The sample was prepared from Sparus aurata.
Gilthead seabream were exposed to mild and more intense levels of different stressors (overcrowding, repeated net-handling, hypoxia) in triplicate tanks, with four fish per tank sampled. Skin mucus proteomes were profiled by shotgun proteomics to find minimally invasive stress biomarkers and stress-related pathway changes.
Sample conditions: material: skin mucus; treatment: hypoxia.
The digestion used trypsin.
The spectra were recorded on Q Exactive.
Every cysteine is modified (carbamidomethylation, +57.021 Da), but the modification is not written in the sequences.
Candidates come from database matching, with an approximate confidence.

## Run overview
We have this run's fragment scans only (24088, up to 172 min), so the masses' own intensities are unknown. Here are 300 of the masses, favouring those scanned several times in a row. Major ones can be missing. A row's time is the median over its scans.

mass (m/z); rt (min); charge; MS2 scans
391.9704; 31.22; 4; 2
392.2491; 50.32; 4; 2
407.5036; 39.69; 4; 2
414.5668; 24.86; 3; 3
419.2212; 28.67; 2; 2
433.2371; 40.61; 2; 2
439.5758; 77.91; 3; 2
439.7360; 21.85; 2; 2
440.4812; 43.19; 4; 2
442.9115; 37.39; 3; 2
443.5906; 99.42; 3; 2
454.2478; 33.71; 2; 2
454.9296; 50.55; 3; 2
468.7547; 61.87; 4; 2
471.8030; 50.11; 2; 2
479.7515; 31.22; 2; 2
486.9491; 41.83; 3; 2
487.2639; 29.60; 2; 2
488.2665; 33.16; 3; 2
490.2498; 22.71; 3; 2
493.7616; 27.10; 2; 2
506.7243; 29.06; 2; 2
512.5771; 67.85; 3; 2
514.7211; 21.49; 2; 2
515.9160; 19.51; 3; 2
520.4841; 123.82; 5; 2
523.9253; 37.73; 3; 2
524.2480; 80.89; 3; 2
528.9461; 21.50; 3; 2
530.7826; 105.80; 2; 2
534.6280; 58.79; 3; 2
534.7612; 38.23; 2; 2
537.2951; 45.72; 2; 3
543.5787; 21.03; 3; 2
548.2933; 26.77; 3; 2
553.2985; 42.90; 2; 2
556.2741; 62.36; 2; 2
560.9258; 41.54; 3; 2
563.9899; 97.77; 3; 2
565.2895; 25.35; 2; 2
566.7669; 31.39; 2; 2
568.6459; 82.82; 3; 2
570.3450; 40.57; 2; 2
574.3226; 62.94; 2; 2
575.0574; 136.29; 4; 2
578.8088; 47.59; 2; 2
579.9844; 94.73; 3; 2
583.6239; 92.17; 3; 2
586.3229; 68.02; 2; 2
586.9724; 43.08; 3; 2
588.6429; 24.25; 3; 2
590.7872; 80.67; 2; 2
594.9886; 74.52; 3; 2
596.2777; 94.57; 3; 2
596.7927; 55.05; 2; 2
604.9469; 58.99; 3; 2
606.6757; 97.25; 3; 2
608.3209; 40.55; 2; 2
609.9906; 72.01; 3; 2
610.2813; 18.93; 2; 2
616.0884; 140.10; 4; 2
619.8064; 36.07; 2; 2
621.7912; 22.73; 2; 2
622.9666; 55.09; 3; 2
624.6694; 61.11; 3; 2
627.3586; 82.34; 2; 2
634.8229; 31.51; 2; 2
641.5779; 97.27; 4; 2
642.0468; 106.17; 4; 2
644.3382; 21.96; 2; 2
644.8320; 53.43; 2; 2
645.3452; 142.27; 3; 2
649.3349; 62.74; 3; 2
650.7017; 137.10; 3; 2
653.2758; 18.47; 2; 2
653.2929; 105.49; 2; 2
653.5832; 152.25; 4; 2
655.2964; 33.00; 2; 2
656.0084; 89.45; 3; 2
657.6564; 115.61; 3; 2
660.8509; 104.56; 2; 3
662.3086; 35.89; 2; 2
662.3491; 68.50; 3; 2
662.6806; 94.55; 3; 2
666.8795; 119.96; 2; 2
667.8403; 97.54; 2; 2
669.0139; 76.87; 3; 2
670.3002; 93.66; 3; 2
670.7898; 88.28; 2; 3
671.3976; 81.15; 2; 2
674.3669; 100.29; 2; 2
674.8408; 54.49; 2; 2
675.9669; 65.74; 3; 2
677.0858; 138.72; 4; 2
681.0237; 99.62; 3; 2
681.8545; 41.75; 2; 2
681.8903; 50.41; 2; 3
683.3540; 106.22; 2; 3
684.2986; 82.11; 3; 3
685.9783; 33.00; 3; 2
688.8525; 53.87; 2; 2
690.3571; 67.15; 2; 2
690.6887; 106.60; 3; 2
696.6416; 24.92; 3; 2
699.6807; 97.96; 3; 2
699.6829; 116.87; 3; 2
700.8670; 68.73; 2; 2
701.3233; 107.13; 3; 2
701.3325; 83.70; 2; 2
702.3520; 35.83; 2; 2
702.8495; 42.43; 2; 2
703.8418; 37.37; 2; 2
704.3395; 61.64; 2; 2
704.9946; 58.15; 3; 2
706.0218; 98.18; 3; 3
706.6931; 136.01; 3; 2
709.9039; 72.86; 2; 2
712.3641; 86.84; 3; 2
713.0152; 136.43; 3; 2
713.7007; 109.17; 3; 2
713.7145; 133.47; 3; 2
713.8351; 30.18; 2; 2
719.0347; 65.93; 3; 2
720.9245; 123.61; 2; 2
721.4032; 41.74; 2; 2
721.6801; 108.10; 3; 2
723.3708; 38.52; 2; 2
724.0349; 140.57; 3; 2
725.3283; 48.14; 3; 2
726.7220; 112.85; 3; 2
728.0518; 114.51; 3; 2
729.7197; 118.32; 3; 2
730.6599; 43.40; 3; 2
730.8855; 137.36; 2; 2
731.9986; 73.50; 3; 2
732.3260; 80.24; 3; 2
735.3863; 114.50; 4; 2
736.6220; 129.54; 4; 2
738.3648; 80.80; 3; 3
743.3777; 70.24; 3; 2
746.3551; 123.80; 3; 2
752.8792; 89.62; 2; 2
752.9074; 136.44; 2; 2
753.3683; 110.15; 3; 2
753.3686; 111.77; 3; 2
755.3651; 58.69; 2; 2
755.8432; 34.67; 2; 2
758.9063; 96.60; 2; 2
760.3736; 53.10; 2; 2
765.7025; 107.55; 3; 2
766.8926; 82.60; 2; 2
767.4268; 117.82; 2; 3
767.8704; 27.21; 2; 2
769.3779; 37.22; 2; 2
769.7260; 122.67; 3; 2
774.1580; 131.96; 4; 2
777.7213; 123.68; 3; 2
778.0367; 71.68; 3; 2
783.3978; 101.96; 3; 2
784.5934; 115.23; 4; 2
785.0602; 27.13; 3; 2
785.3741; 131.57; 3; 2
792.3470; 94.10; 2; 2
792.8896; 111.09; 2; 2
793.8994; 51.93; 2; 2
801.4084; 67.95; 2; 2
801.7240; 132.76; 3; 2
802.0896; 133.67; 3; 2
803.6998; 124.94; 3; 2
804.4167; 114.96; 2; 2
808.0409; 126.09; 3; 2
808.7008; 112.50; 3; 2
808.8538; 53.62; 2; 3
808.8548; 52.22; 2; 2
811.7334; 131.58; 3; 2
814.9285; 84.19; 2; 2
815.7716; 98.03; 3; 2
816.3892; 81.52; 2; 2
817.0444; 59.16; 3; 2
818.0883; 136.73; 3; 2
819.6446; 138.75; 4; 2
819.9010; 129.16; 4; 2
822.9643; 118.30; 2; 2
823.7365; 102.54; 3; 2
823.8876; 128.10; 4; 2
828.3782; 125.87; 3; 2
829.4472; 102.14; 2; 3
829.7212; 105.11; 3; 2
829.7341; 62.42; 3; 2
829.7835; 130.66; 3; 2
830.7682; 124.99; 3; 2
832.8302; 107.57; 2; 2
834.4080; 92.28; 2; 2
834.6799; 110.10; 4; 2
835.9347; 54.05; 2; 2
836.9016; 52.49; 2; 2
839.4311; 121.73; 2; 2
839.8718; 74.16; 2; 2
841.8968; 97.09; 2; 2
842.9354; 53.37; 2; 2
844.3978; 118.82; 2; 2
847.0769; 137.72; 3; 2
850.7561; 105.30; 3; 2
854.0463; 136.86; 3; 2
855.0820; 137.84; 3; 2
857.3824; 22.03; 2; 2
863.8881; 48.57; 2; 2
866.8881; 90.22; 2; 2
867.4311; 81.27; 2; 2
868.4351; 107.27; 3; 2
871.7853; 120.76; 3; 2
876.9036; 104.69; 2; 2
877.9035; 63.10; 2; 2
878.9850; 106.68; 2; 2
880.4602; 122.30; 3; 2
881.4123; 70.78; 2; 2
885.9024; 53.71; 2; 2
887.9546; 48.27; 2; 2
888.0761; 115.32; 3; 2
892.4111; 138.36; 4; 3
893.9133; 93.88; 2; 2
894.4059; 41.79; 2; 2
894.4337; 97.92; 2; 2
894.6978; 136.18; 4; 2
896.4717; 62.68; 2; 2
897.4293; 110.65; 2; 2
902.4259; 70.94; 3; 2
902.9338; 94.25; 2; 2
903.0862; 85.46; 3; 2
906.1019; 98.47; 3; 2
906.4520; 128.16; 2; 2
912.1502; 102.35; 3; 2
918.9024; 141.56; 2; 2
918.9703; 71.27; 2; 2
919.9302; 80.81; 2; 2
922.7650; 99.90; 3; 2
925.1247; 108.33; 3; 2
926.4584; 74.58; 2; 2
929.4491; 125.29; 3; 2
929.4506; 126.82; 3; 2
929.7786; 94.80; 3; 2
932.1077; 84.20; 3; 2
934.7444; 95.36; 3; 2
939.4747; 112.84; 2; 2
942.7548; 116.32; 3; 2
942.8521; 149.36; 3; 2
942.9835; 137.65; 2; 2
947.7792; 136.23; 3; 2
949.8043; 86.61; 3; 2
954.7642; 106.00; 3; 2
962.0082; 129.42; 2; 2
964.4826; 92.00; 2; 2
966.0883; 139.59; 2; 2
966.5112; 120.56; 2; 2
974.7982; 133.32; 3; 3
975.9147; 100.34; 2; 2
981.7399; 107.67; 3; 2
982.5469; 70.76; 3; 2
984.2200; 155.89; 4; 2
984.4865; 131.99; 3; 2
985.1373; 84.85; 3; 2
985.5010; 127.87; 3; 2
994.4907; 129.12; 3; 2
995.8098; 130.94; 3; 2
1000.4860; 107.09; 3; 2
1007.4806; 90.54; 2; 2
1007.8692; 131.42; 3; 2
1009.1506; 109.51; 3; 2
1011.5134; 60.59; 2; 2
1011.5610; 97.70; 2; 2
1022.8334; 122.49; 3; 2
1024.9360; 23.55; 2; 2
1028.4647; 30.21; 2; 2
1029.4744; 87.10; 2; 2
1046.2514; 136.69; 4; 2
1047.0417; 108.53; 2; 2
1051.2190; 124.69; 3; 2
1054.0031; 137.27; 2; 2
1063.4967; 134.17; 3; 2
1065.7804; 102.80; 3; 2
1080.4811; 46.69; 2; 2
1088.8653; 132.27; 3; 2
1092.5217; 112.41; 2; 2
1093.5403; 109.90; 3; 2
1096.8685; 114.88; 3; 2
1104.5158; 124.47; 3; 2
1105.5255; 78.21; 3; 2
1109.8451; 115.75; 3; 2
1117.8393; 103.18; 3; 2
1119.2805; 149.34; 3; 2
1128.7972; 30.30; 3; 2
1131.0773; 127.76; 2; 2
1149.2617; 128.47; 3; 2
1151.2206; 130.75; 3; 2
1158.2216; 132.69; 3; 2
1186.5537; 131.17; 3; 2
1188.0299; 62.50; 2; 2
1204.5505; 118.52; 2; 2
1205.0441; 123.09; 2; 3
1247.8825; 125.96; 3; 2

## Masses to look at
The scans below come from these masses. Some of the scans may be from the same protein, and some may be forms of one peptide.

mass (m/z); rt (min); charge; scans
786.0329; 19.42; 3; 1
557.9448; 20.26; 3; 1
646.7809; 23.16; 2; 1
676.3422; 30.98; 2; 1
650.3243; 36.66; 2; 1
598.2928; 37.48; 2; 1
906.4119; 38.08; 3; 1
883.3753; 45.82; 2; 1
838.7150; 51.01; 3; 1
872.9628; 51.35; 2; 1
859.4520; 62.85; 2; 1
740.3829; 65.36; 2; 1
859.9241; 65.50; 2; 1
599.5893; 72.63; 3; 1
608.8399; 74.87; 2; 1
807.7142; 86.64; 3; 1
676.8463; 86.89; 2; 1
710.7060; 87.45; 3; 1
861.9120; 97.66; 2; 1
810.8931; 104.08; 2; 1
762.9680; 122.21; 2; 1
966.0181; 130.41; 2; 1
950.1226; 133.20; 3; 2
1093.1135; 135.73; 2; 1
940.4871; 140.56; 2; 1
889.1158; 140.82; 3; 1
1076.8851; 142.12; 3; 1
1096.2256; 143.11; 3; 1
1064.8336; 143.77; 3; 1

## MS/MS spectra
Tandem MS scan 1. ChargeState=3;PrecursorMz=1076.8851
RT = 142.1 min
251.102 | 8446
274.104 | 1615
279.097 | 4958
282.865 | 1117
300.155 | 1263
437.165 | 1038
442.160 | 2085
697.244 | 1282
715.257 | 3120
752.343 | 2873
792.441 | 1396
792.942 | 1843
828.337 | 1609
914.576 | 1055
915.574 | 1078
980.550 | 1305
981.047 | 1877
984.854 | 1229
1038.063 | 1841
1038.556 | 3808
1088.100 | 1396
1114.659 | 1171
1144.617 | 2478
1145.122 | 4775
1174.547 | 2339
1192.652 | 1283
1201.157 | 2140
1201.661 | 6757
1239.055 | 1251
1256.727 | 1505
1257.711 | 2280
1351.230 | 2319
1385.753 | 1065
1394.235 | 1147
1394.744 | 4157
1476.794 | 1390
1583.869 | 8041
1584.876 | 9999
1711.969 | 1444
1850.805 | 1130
Identified fragments: 251.10: a2, 274.10: int(SGE), 279.10: b2, 300.16: int(GEI), 437.17: int(YSGE), 442.16: b3, 697.24: b6-H2O, 715.26: b6, 792.44: y15(2+), 792.94: y15(2+) 13C, 828.34: b7, 914.58: y8, 915.57: y8 13C, 980.55: y18(2+), 981.05: y18(2+) 13C, 1038.06: y19(2+), 1038.56: y19(2+) 13C, 1114.66: y10, 1144.62: y21(2+), 1145.12: y21(2+) 13C, 1192.65: y22-NH3(2+), 1201.16: y22(2+), 1256.73: y12, 1257.71: y23(2+), 1385.75: y13, 1394.24: y26(2+), 1583.87: y15, 1584.88: y15 13C, 1711.97: y16
Plausible peptides:
1) DYYSGEILNVDFTKPTEAAAEINRLIASK: strong, 90%
Source protein: Serpin peptidase inhibitor, clade A (alpha-1 antiproteinase, antitrypsin), member 1 (SERPINA4, A0A671VHN9)

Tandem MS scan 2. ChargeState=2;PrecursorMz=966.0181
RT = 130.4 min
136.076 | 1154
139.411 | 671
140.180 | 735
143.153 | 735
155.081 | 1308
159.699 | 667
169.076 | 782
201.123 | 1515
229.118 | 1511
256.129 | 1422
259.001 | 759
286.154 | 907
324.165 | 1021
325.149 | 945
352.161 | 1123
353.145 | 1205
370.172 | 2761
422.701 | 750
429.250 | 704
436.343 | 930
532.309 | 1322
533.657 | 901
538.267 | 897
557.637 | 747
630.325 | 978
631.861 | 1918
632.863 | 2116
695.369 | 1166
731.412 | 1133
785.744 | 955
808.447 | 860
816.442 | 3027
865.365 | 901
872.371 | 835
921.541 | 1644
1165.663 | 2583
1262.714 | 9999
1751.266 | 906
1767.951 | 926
Identified fragments: 136.08: Imm-Y, 155.08: int(PG), 201.12: a2, 229.12: b2, 256.13: int(PGT), 370.17: int(PGTN), 532.31: y5, 631.86: y11(2+), 695.37: y6, 731.41: int(PPFLLY), 816.44: y15(2+), 921.54: y8, 1165.66: y10, 1262.71: y11
Plausible peptides:
1) DLAPGTNPPFLLYNGTLK: strong, 90%
Source protein: Chloride intracellular channel protein (clic2, A0A671WJF2)

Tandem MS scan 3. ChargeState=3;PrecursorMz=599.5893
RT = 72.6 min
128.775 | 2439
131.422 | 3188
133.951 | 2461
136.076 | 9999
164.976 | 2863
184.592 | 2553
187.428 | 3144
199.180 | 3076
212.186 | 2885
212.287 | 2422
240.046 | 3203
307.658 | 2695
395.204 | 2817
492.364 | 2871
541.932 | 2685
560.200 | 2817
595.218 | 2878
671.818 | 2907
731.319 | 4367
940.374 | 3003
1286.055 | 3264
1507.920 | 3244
Identified fragments: 136.08: Imm-Y, 395.20: y3, 731.32: y12(2+), 940.37: b8
Plausible peptides:
1) YGDFRADDADEFGYR: weak, 60%
Source protein: Staphylococcal nuclease domain-containing protein (SND1, A0A671Z3A8), if the peptide is right

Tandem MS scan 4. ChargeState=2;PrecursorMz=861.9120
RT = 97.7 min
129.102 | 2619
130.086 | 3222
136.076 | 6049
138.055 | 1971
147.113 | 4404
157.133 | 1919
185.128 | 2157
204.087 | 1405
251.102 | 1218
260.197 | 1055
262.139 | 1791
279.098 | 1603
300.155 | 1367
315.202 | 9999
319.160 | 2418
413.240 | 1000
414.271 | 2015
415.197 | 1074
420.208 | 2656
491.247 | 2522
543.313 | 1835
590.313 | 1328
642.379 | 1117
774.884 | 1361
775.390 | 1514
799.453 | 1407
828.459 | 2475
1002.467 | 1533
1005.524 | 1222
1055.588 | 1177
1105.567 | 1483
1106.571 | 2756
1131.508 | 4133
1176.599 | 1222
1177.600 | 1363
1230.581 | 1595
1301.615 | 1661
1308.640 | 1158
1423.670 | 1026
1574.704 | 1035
Identified fragments: 129.10: y1-H2O, 130.09: y1-NH3, 136.08: Imm-Y, 147.11: y1, 251.10: a2, 279.10: b2, 315.20: y3, 414.27: y4, 415.20: int(WVE), 543.31: y5, 642.38: y6, 828.46: y7, 1055.59: y9
Plausible peptides:
1) YDNSGMQVWVEVPAK: very strong, 99%
Source protein: START domain-containing protein 10 (stard14, A0A671UNT3)

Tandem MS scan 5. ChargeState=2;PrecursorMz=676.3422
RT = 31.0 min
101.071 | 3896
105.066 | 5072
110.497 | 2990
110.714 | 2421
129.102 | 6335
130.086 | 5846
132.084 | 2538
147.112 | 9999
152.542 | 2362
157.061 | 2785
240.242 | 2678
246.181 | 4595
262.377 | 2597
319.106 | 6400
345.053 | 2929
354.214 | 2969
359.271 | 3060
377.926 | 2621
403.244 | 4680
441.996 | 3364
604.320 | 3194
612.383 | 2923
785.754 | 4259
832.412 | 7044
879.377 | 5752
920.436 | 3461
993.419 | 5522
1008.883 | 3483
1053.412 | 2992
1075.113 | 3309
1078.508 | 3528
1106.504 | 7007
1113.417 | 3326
Identified fragments: 129.10: y1-H2O, 130.09: y1-NH3, 147.11: y1, 246.18: y2, 403.24: b3, 604.32: b6, 879.38: b8, 993.42: b9, 1078.51: a10, 1106.50: b10
Plausible peptides:
1) RFVSGGCDNLVK: very strong, 99%
Source protein: Protein SEC13 homolog (SEC13, A0A671U550)

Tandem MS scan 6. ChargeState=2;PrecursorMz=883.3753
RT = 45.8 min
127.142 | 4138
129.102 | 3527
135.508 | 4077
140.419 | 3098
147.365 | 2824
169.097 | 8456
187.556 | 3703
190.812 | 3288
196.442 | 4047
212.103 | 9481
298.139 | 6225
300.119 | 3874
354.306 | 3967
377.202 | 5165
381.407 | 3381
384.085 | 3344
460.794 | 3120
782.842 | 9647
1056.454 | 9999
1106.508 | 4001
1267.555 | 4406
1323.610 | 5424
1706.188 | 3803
Identified fragments: 129.10: y1-H2O, 300.12: b3, 377.20: y3, 1106.51: y9
Plausible peptides:
1) SDPAECTEELEQTEK: weak, 60%
Source protein: Spondin-1 (SPON1, A0A671UFC6), if the peptide is right

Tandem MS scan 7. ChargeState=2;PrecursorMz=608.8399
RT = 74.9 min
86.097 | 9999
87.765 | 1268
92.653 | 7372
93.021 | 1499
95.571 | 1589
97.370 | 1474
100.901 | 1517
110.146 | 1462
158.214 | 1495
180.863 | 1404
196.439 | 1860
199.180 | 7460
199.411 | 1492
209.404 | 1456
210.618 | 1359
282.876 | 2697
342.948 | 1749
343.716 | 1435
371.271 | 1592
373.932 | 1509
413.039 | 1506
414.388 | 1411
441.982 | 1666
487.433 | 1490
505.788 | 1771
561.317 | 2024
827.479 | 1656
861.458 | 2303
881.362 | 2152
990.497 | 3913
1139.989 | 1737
Identified fragments: 86.10: Imm-L/I, 199.18: a2, 561.32: y4, 861.46: y7, 990.50: y8
Plausible peptides:
1) LIENSVCLLR: strong, 90%
Source protein: Catenin delta 1 (CTNND1, A0A671YXH2)

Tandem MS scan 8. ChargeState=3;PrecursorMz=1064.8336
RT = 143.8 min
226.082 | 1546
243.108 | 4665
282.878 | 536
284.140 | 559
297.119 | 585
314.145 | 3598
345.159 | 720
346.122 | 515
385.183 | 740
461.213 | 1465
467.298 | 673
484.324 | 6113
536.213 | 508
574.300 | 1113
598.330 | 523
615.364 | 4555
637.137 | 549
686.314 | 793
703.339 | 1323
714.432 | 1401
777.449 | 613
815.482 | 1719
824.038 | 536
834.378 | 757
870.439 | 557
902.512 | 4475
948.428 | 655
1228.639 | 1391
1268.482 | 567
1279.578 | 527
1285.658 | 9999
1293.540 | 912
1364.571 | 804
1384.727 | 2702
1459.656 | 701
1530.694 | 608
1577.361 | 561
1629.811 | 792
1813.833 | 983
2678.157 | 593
Identified fragments: 226.08: b2-NH3, 243.11: b2, 297.12: b3-NH3, 314.15: b3, 345.16: int(NMV), 346.12: int(SEE), 385.18: int(AAQN), 461.21: b4, 467.30: y4-NH3, 484.32: y4, 574.30: b5, 615.36: y5, 686.31: b6-NH3, 703.34: b6, 714.43: y6, 815.48: y7, 834.38: b7, 870.44: y15-H2O(2+), 902.51: y8, 948.43: b8, 1228.64: y10, 1285.66: y11, 1293.54: b11, 1364.57: b12, 1384.73: y12, 1629.81: y14
Plausible peptides:
1) NQAFLEMNSEEAAQNMVGYYSTVMPVIR: very strong, 99%
Source protein: Polypyrimidine tract-binding protein 1 (PTBP1, A0A671UKX6)

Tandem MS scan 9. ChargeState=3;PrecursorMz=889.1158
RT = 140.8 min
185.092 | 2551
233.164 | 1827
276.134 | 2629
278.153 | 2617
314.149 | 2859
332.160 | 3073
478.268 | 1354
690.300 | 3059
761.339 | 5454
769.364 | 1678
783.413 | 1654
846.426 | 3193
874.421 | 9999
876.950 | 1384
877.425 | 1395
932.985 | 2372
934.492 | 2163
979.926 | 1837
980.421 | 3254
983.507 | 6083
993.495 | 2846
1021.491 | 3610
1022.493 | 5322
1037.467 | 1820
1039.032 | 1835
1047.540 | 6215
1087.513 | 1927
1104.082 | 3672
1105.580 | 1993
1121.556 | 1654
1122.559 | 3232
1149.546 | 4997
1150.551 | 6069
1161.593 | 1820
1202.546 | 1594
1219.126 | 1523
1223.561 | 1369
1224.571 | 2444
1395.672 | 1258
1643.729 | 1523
Identified fragments: 769.36: y6, 783.41: y13(2+), 932.99: y16(2+), 983.51: y17(2+), 1039.03: y18-NH3(2+), 1047.54: y18(2+), 1104.08: y19(2+), 1161.59: y20(2+)
Plausible peptides:
1) TGANDLQTLADRLAQQSICASLYR: strong, 90%
Source protein: 3'(2'),5'-bisphosphate nucleotidase 1 (BPNT1, A0A671XM87)
Probable second peptide in the scan: FRCPEALFQPSFLGMESCGIHETTYNSIMK, charge 4, m/z 888.41; its peaks: 278.15: y2, 478.27: y4, 690.30: b5, 761.34: b6, 874.42: b7, 1021.49: b8, 1149.55: b9

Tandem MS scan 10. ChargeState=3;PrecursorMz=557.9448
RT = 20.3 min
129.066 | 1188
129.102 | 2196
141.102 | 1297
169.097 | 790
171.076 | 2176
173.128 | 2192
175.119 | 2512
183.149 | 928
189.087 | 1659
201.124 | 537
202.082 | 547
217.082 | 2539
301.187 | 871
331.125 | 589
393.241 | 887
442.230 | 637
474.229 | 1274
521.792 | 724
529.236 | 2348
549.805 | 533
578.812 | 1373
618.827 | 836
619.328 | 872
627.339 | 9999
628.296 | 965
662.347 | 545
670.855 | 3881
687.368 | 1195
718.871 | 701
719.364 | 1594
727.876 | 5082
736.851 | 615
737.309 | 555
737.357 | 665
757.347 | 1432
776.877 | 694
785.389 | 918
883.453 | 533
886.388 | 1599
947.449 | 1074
Identified fragments: 175.12: y1, 189.09: a2, 202.08: int(NS), 217.08: b2, 331.13: b3, 393.24: y7(2+), 521.79: y9(2+), 578.81: y10(2+), 618.83: y11-NH3(2+), 619.33: y11-NH3(2+) 13C, 627.34: y11(2+), 662.35: y12-NH3(2+), 670.86: y12(2+), 718.87: y13-H2O(2+), 719.36: y13-NH3(2+), 727.88: y13(2+), 776.88: y14-NH3(2+), 785.39: y14(2+)
Plausible peptides:
1) TDNSPNQERAQAALR via the M+1 peak: very strong, 99%
Source protein: Polypyrimidine tract-binding protein 1 (PTBP1, A0A671UKX6)

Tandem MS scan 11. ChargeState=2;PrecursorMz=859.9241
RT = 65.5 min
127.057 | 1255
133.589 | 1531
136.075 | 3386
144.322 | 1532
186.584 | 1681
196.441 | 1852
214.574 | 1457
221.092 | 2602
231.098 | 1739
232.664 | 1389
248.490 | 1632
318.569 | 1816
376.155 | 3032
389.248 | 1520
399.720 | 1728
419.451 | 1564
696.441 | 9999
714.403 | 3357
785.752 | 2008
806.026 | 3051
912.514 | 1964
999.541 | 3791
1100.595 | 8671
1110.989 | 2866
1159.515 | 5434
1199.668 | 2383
Identified fragments: 389.25: y3, 696.44: y6, 912.51: y8, 999.54: y9, 1100.60: y10, 1199.67: y11
Plausible peptides:
1) SDTESVTSSEPPILTR: strong, 90%
Source protein: MAP kinase-activating death domain protein (MADD, A0A671Y361)

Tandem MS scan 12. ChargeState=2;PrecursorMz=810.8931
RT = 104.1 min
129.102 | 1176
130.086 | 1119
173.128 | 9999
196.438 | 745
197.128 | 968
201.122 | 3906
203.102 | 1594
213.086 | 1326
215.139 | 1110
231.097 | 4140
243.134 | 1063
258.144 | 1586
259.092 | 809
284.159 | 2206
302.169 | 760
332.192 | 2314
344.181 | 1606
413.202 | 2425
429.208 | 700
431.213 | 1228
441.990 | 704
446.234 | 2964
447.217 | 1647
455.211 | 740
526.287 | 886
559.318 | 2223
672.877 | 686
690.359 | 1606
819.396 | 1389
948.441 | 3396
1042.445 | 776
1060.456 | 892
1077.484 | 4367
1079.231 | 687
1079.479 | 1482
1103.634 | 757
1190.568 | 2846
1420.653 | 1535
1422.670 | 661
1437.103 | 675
Identified fragments: 129.10: y1-H2O, 130.09: y1-NH3, 173.13: a2, 197.13: int(IT-H2O), 201.12: b2, 203.10: int(TE-CO), 213.09: int(TE-H2O), 215.14: int(IT), 231.10: int(TE), 243.13: int(EL), 258.14: y2-NH3, 259.09: int(EE), 284.16: b3-H2O, 302.17: b3, 332.19: y3, 344.18: int(ITE), 413.20: b4-H2O, 429.21: y4-NH3, 431.21: b4, 446.23: y4, 526.29: b5-H2O, 559.32: y5, 690.36: y6, 819.40: y7, 948.44: y8, 1060.46: y9-NH3, 1077.48: y9, 1190.57: y10, 1420.65: y12
Plausible peptides:
1) SITELEEEMLNGQK: very strong, 99%
Source protein: Glycerol-3-phosphate dehydrogenase [NAD(+)] (LOC115577296, A0A671WUQ5)

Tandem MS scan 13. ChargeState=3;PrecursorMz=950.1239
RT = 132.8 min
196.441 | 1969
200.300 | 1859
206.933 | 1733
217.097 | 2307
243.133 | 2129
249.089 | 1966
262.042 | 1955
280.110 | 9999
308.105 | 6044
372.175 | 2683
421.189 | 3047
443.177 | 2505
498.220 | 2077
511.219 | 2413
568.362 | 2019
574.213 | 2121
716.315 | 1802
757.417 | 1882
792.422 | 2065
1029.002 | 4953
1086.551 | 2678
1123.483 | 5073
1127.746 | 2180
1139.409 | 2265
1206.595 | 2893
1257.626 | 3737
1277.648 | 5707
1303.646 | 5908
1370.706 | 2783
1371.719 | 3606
Identified fragments: 280.11: a2, 308.11: b2, 372.18: int(IEE), 421.19: b3, 443.18: int(PDET), 574.21: int(PDETM), 1029.00: y17(2+), 1086.55: y8, 1257.63: y10, 1370.71: y11, 1371.72: y11 13C
Plausible peptides:
1) CFIEEIPDETMIIGNYRTQLYDK: strong, 90%
Source protein: Transmembrane p24 trafficking protein 9 (TMED9, A0A671UHH7)

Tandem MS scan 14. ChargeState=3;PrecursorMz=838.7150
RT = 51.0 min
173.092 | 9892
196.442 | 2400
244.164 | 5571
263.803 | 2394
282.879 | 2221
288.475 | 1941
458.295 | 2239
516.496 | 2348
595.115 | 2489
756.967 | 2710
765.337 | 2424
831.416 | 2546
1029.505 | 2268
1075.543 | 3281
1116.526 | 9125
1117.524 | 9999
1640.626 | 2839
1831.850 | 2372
Identified fragments: 173.09: b2, 244.16: y2, 458.30: y4, 1116.53: y10, 1117.52: y10 13C
Plausible peptides:
1) TAEEQTSEGQHSIPMEGEDITPK: weak, 60%
Source protein: peptidylprolyl isomerase (FKBP4, A0A671VQE1), if the peptide is right

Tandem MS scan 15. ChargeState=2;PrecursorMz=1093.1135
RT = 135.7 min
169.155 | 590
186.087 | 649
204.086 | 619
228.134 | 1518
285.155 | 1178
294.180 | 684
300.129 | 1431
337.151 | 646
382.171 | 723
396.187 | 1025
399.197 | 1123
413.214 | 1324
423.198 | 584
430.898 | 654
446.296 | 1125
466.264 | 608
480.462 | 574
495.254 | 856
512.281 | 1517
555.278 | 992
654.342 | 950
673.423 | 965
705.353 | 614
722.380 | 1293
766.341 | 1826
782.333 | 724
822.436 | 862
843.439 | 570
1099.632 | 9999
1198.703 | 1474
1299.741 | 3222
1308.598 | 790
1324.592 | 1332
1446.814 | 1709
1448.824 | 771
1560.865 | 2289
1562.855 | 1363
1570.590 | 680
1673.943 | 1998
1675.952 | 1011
Identified fragments: 186.09: int(GQ), 228.13: b2, 285.16: b3, 300.13: int(NGQ), 396.19: b4-NH3, 399.20: int(NGQV), 413.21: b4, 446.30: y4, 495.25: b5-NH3, 512.28: b5, 555.28: int(PLTDQ), 654.34: int(PLTDQV), 673.42: y6, 722.38: b7-NH3, 1099.63: y10, 1198.70: y11, 1299.74: y12, 1446.81: y13, 1560.87: y14, 1673.94: y15
Plausible peptides:
1) LNGQVLNFTVPLTDQVSVIK: very strong, 99%
Source protein: Splicing factor 3A subunit 1 (SF3A1, A0A671UT06)

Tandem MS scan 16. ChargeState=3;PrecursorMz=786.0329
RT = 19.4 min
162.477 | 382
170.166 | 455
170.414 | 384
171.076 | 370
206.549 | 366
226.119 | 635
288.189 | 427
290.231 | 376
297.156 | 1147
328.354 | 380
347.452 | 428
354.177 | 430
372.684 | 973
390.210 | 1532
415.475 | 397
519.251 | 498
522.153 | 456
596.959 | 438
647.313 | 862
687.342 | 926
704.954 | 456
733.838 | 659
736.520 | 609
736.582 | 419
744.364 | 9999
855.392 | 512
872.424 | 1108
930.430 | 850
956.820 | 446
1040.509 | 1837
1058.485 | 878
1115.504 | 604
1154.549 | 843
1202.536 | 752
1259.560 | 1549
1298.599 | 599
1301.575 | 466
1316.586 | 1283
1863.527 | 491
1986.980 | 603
Identified fragments: 226.12: int(QP), 297.16: int(PAQ), 354.18: int(QPQ), 372.68: b8(2+), 390.21: y4, 519.25: y5, 647.31: y6, 687.34: b7, 733.84: b17-H2O(2+), 744.36: b8, 855.39: b19(2+), 872.42: y8, 930.43: b10, 1040.51: y10, 1058.49: b11, 1115.50: b12, 1154.55: y12, 1202.54: b13, 1259.56: b14, 1298.60: y14, 1316.59: b15
Plausible peptides:
1) LTSGRGDGGEQGSGGPAQPQEGASR: very strong, 99%
Source protein: Tyrosine kinase, non-receptor, 1 (tnk1, A0A671W6Y3)

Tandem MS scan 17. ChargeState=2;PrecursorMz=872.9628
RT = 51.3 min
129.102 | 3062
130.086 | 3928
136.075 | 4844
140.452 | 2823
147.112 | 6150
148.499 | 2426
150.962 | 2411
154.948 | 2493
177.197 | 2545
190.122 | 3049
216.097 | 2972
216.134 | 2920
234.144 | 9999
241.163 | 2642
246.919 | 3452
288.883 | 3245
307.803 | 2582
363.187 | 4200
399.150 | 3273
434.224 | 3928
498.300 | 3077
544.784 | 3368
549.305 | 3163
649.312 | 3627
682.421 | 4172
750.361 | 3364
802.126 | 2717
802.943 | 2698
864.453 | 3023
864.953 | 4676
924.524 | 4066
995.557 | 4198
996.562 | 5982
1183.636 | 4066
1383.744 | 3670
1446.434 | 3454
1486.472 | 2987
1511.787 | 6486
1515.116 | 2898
Identified fragments: 129.10: y1-H2O, 130.09: y1-NH3, 147.11: y1, 216.10: int(SQ), 216.13: y2-H2O, 234.14: y2, 363.19: y3, 434.22: y4, 498.30: b4, 649.31: y6, 682.42: b6, 750.36: y7, 864.45: precursor-NH3(2+), 864.95: precursor-NH3(2+) 13C, 924.52: b8, 995.56: b9, 1183.64: b11, 1511.79: b14
Plausible peptides:
1) ILRDALNQATSQAESK: very strong, 99%
Source protein: Ribosome binding protein 1a (RRBP1, A0A671YV38)

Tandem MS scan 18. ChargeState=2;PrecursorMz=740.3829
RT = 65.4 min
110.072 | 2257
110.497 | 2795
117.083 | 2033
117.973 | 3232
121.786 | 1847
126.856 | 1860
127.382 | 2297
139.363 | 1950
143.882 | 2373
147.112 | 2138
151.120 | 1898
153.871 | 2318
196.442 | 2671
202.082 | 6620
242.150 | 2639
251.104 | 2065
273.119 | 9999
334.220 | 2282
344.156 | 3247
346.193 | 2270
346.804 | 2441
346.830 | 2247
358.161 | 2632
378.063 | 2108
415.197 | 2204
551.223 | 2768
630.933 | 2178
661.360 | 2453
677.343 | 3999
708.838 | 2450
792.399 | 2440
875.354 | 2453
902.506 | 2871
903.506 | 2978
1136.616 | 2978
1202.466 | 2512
Identified fragments: 110.07: Imm-H, 147.11: y1, 202.08: b2, 273.12: b3, 344.16: b4, 415.20: b5, 661.36: y5, 902.51: y7, 903.51: y7 13C, 1136.62: y9
Plausible peptides:
1) SNAAAYLQHLTYK: very strong, 99%
Source protein: Catenin delta 1 (CTNND1, A0A671YXH2)

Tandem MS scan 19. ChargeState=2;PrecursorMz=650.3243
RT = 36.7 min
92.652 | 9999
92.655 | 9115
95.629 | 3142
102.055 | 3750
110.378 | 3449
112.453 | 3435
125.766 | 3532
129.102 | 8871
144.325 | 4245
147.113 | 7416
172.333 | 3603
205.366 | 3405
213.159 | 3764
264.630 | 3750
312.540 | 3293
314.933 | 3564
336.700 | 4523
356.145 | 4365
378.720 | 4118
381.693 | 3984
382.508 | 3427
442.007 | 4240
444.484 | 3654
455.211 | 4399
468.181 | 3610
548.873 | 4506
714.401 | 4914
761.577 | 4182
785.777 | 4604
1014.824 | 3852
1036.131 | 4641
Identified fragments: -
Plausible peptides: no confident match

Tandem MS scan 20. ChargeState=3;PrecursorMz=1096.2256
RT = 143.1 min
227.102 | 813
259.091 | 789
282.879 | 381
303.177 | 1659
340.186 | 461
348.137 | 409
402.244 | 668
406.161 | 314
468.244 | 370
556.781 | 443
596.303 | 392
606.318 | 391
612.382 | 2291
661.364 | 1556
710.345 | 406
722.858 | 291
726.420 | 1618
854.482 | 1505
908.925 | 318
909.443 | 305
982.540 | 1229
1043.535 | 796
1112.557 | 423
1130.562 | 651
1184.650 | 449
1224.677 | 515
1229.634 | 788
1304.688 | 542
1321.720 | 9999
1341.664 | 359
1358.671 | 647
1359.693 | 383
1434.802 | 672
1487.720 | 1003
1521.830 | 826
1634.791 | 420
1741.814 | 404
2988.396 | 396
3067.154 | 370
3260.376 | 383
Identified fragments: 227.10: int(PE), 259.09: int(EE), 303.18: y2, 340.19: b3-NH3, 402.24: y3, 406.16: int(EEF), 468.24: int(PELQ), 556.78: b11-H2O(2+), 596.30: int(PELQQ), 606.32: b12-H2O(2+), 612.38: y5, 661.36: y11(2+), 710.35: int(PELQQN), 726.42: y6, 854.48: y7, 982.54: y8, 1043.54: b10, 1112.56: b11-H2O, 1130.56: b11, 1224.68: y10, 1229.63: b12, 1304.69: y11-NH3, 1321.72: y11, 1358.67: b13, 1434.80: y12, 1487.72: b14, 1521.83: y13, 1634.79: b15
Plausible peptides:
1) KLDLDNSGSLSVEEFMSLPELQQNPLVQR: very strong, 99%
Source protein: Dynein axonemal assembly factor 10 (DNAAF10, A0A671X4C9)

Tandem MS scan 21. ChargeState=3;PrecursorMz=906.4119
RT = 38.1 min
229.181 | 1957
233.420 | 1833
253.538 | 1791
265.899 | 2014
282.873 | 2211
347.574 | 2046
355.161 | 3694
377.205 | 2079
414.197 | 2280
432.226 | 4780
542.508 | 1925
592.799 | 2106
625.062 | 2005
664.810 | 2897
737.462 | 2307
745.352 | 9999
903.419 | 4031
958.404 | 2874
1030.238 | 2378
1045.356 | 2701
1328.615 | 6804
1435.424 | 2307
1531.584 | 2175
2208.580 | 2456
Identified fragments: 355.16: int(QPE), 414.20: int(PSTQ), 432.23: y4, 664.81: y13(2+), 745.35: y7, 903.42: y9, 958.40: b11-H2O, 1328.62: y13
Plausible peptides:
1) TSPAASSSSAEPSTQPEQASAPSEPMGK: weak, 60%
Source protein: Pre-mRNA-splicing regulator WTAP (WTAP, A0A671V481), if the peptide is right

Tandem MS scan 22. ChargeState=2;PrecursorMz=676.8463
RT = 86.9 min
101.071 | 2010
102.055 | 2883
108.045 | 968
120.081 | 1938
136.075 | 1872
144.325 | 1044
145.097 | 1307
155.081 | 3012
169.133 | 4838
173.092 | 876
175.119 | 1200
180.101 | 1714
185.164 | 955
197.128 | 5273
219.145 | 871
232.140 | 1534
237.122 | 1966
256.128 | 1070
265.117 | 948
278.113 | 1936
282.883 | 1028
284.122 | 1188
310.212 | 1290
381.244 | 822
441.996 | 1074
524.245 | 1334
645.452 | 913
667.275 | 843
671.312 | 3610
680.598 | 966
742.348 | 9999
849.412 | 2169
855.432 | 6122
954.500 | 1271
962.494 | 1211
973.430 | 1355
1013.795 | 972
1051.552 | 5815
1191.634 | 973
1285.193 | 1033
Identified fragments: 102.06: Imm-E, 120.08: Imm-F, 136.08: Imm-Y, 145.10: a2, 155.08: b2-H2O, 169.13: int(PV-CO), 173.09: b2, 175.12: y1, 197.13: int(PV), 232.14: y2, 284.12: b3-H2O, 310.21: int(PVI), 524.25: y4, 671.31: y5, 742.35: y6, 855.43: y7, 954.50: y8, 1051.55: y9
Plausible peptides:
1) ATEPVIAFYEGR: very strong, 99%
Source protein: Adenylate kinase isoenzyme 1 (AK1, A0A671VBF9)

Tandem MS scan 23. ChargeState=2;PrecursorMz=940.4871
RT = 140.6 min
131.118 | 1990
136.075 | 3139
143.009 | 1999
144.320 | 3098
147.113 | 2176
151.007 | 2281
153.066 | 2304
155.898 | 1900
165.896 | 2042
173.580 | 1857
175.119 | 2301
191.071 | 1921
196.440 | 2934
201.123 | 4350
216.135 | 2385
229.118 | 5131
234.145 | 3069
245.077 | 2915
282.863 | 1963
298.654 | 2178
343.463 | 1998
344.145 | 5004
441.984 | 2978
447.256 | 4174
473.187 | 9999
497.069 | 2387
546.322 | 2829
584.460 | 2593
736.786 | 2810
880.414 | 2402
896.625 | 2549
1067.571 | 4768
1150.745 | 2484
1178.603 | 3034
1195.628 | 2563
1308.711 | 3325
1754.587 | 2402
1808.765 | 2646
Identified fragments: 147.11: y1, 201.12: a2, 216.14: y2-H2O, 229.12: b2, 234.15: y2, 245.08: int(DE), 344.15: b3, 447.26: y4, 473.19: b4, 546.32: y5, 1067.57: y10, 1178.60: y11-NH3, 1195.63: y11, 1308.71: y12
Plausible peptides:
1) DLDEVLQTSSVFVNVSK: very strong, 99%
Source protein: Ribosome maturation protein SBDS (SBDS, A0A671WH79)

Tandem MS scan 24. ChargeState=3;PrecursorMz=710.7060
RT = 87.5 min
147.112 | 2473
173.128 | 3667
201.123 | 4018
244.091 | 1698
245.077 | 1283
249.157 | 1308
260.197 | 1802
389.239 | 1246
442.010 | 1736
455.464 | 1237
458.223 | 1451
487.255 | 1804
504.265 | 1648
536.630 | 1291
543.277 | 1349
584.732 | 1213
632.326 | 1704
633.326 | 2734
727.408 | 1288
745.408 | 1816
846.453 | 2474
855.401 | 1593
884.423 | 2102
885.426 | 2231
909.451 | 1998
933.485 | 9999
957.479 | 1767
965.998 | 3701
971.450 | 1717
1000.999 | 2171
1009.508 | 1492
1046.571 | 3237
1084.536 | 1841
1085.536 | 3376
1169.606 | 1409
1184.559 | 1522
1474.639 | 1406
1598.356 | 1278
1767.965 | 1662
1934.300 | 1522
Identified fragments: 147.11: y1, 173.13: a2, 201.12: b2, 244.09: int(QD), 245.08: int(DE), 260.20: y2, 389.24: y3, 458.22: int(SLQE), 504.27: y4, 632.33: y5, 727.41: b6, 745.41: y6, 846.45: y7, 933.49: y8, 1046.57: y9, 1084.54: b9
Plausible peptides:
1) LSLQERDNQLSTLQDELK: very strong, 99%
Source protein: Ribosome binding protein 1a (RRBP1, A0A671YV38)

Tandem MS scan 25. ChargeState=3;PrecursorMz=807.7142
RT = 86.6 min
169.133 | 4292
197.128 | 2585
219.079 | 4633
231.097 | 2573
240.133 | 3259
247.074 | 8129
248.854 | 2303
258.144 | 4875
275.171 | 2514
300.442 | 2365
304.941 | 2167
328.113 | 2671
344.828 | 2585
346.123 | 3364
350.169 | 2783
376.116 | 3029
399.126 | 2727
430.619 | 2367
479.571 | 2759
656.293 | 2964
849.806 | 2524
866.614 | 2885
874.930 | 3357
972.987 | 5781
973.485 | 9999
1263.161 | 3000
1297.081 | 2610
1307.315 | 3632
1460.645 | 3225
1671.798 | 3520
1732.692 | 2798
Identified fragments: 219.08: a2, 247.07: b2, 258.14: y2-NH3, 275.17: y2, 328.11: int(DET-H2O), 346.12: int(DET), 376.12: b3, 874.93: y15(2+), 972.99: y17(2+), 973.49: y17(2+) 13C
Plausible peptides:
1) MDETPVEMTEVTDRANDIVQK: strong, 90%
Source protein: Exosome complex component RRP45 (EXOSC9, A0A671YY20)

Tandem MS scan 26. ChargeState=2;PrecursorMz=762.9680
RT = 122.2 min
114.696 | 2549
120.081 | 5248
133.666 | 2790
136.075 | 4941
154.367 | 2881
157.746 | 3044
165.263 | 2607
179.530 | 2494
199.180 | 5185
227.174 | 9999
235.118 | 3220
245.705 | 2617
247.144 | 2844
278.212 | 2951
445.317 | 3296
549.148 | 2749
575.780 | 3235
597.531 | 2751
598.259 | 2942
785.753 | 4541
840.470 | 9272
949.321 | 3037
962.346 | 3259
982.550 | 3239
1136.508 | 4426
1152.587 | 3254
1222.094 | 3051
Identified fragments: 120.08: Imm-F, 199.18: a2, 227.17: b2, 840.47: y7
Plausible peptides:
1) ILVFVIPHQFIAK: weak, 60%
Source protein: Glycerol-3-phosphate dehydrogenase [NAD(+)] (LOC115577296, A0A671WUQ5), if the peptide is right

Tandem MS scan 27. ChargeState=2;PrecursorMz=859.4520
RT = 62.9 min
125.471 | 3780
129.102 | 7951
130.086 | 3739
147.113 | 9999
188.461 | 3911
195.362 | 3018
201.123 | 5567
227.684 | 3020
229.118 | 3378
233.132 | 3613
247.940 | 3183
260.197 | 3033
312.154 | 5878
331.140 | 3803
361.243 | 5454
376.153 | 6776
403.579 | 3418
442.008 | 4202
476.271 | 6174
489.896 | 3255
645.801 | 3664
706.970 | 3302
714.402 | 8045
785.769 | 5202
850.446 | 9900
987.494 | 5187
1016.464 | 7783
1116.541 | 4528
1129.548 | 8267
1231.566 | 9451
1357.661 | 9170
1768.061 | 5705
Identified fragments: 129.10: y1-H2O, 130.09: y1-NH3, 147.11: y1, 260.20: y2, 361.24: y3, 476.27: y4, 850.45: precursor-H2O(2+), 1016.46: b9, 1129.55: b10, 1357.66: b12
Plausible peptides:
1) ESVERSQAELIDTIK: strong, 90%
Source protein: E3 ubiquitin-protein ligase TRIM39-like (LOC115586118, A0A671VTH4)
Probable second peptide in the scan: VEM(ox)IDEGSEPEEVIK, charge 2, m/z 860.40; its peaks: 229.12: b2, 376.15: b3, 714.40: y6, 987.49: y9, 1116.54: y10, 1231.57: y11

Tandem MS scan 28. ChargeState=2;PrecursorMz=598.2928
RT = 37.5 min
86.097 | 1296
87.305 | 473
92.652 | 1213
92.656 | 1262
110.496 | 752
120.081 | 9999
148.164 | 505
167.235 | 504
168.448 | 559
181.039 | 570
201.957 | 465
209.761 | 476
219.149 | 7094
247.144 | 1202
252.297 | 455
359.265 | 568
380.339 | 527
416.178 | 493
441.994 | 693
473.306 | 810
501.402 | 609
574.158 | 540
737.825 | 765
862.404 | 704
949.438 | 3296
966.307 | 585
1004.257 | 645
Identified fragments: 86.10: Imm-L/I, 120.08: Imm-F, 219.15: a2, 247.14: b2, 359.27: y3, 473.31: y4, 862.40: y8, 949.44: y9
Plausible peptides:
1) FVSGGCDNLVK: strong, 90%
Source protein: Protein SEC13 homolog (SEC13, A0A671U550)

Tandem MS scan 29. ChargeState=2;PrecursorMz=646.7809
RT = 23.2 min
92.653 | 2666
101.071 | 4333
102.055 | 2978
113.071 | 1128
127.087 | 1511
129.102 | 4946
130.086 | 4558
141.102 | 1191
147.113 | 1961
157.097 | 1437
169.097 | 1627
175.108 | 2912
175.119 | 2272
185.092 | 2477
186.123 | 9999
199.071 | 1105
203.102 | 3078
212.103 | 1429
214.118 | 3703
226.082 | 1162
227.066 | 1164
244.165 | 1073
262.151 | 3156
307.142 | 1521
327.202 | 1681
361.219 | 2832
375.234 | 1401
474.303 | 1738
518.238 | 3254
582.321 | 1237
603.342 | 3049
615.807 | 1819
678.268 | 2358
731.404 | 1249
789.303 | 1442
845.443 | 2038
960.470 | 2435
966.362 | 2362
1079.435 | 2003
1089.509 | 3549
Identified fragments: 101.07: Imm-Q, 129.10: y1-H2O, 130.09: y1-NH3, 147.11: y1, 186.12: a2, 214.12: b2, 307.14: y2, 327.20: b3, 518.24: y4, 678.27: y5, 789.30: y6-NH3, 966.36: y7, 1079.44: y8
Plausible peptides:
1) NVLCQCPNCK: very strong, 99%
Source protein: a variant or close relative of E3 ubiquitin-protein ligase TRIM39-like (LOC115586118, A0A671VTH4)

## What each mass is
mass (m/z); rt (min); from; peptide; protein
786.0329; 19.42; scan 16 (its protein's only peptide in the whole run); LTSGRGDGGEQGSGGPAQPQEGASR; tnk1 (rests on one peptide)
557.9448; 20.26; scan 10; TDNSPNQERAQAALR via the M+1 peak; PTBP1
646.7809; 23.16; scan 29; NVLCQCPNCK; a variant or close relative of E3 ubiquitin-protein ligase TRIM39-like (A0A671VTH4)
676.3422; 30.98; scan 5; RFVSGGCDNLVK; SEC13
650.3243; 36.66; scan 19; unassigned; -
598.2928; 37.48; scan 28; FVSGGCDNLVK; SEC13
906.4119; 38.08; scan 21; TSPAASSSSAEPSTQPEQASAPSEPMGK (uncertain); WTAP, if the peptide is right
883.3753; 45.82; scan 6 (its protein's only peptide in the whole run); SDPAECTEELEQTEK (uncertain); SPON1, if the peptide is right (rests on one peptide)
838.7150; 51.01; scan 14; TAEEQTSEGQHSIPMEGEDITPK (uncertain); FKBP4, if the peptide is right
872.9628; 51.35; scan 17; ILRDALNQATSQAESK; RRBP1
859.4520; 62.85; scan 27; ESVERSQAELIDTIK; E3 ubiquitin-protein ligase TRIM39-like (A0A671VTH4)
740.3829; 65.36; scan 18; SNAAAYLQHLTYK; CTNND1
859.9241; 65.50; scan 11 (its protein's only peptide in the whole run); SDTESVTSSEPPILTR; MADD (rests on one peptide)
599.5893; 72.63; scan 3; YGDFRADDADEFGYR (uncertain); SND1, if the peptide is right
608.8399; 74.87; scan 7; LIENSVCLLR; CTNND1
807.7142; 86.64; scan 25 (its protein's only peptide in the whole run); MDETPVEMTEVTDRANDIVQK; EXOSC9 (rests on one peptide)
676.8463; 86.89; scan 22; ATEPVIAFYEGR; AK1
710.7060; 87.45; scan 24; LSLQERDNQLSTLQDELK; RRBP1
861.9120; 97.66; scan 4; YDNSGMQVWVEVPAK; stard14
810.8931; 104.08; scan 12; SITELEEEMLNGQK; Glycerol-3-phosphate dehydrogenase [NAD(+)] (A0A671WUQ5)
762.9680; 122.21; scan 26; ILVFVIPHQFIAK (uncertain); Glycerol-3-phosphate dehydrogenase [NAD(+)] (A0A671WUQ5), if the peptide is right
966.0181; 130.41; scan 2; DLAPGTNPPFLLYNGTLK; clic2
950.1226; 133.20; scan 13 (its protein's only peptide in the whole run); CFIEEIPDETMIIGNYRTQLYDK; TMED9 (rests on one peptide)
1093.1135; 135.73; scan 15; LNGQVLNFTVPLTDQVSVIK; SF3A1
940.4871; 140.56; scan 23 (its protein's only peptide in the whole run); DLDEVLQTSSVFVNVSK; SBDS (rests on one peptide)
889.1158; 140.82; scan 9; TGANDLQTLADRLAQQSICASLYR; BPNT1
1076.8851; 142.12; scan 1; DYYSGEILNVDFTKPTEAAAEINRLIASK; SERPINA4
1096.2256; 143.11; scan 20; KLDLDNSGSLSVEEFMSLPELQQNPLVQR; DNAAF10
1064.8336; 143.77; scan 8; NQAFLEMNSEEAAQNMVGYYSTVMPVIR; PTBP1

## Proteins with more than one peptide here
- Scans 5 and 28: 2 peptides of Protein SEC13 homolog (SEC13, A0A671U550). These scans cover residues 181-192 of its 320 residues.
- Scans 7 and 18: 2 peptides of Catenin delta 1 (CTNND1, A0A671YXH2). These scans cover residues 360-372 and 557-566 of its 917 residues.
- Scans 8 and 10: 2 peptides of Polypyrimidine tract-binding protein 1 (PTBP1, A0A671UKX6). These scans cover residues 134-161 and 177-191 of its 581 residues.
- Scans 17 and 24: 2 peptides of Ribosome binding protein 1a (RRBP1, A0A671YV38). These scans cover residues 469-484 and 646-663 of its 1092 residues.
- Scans 27 and 29: 2 peptides of E3 ubiquitin-protein ligase TRIM39-like (LOC115586118, A0A671VTH4) or of its close relatives.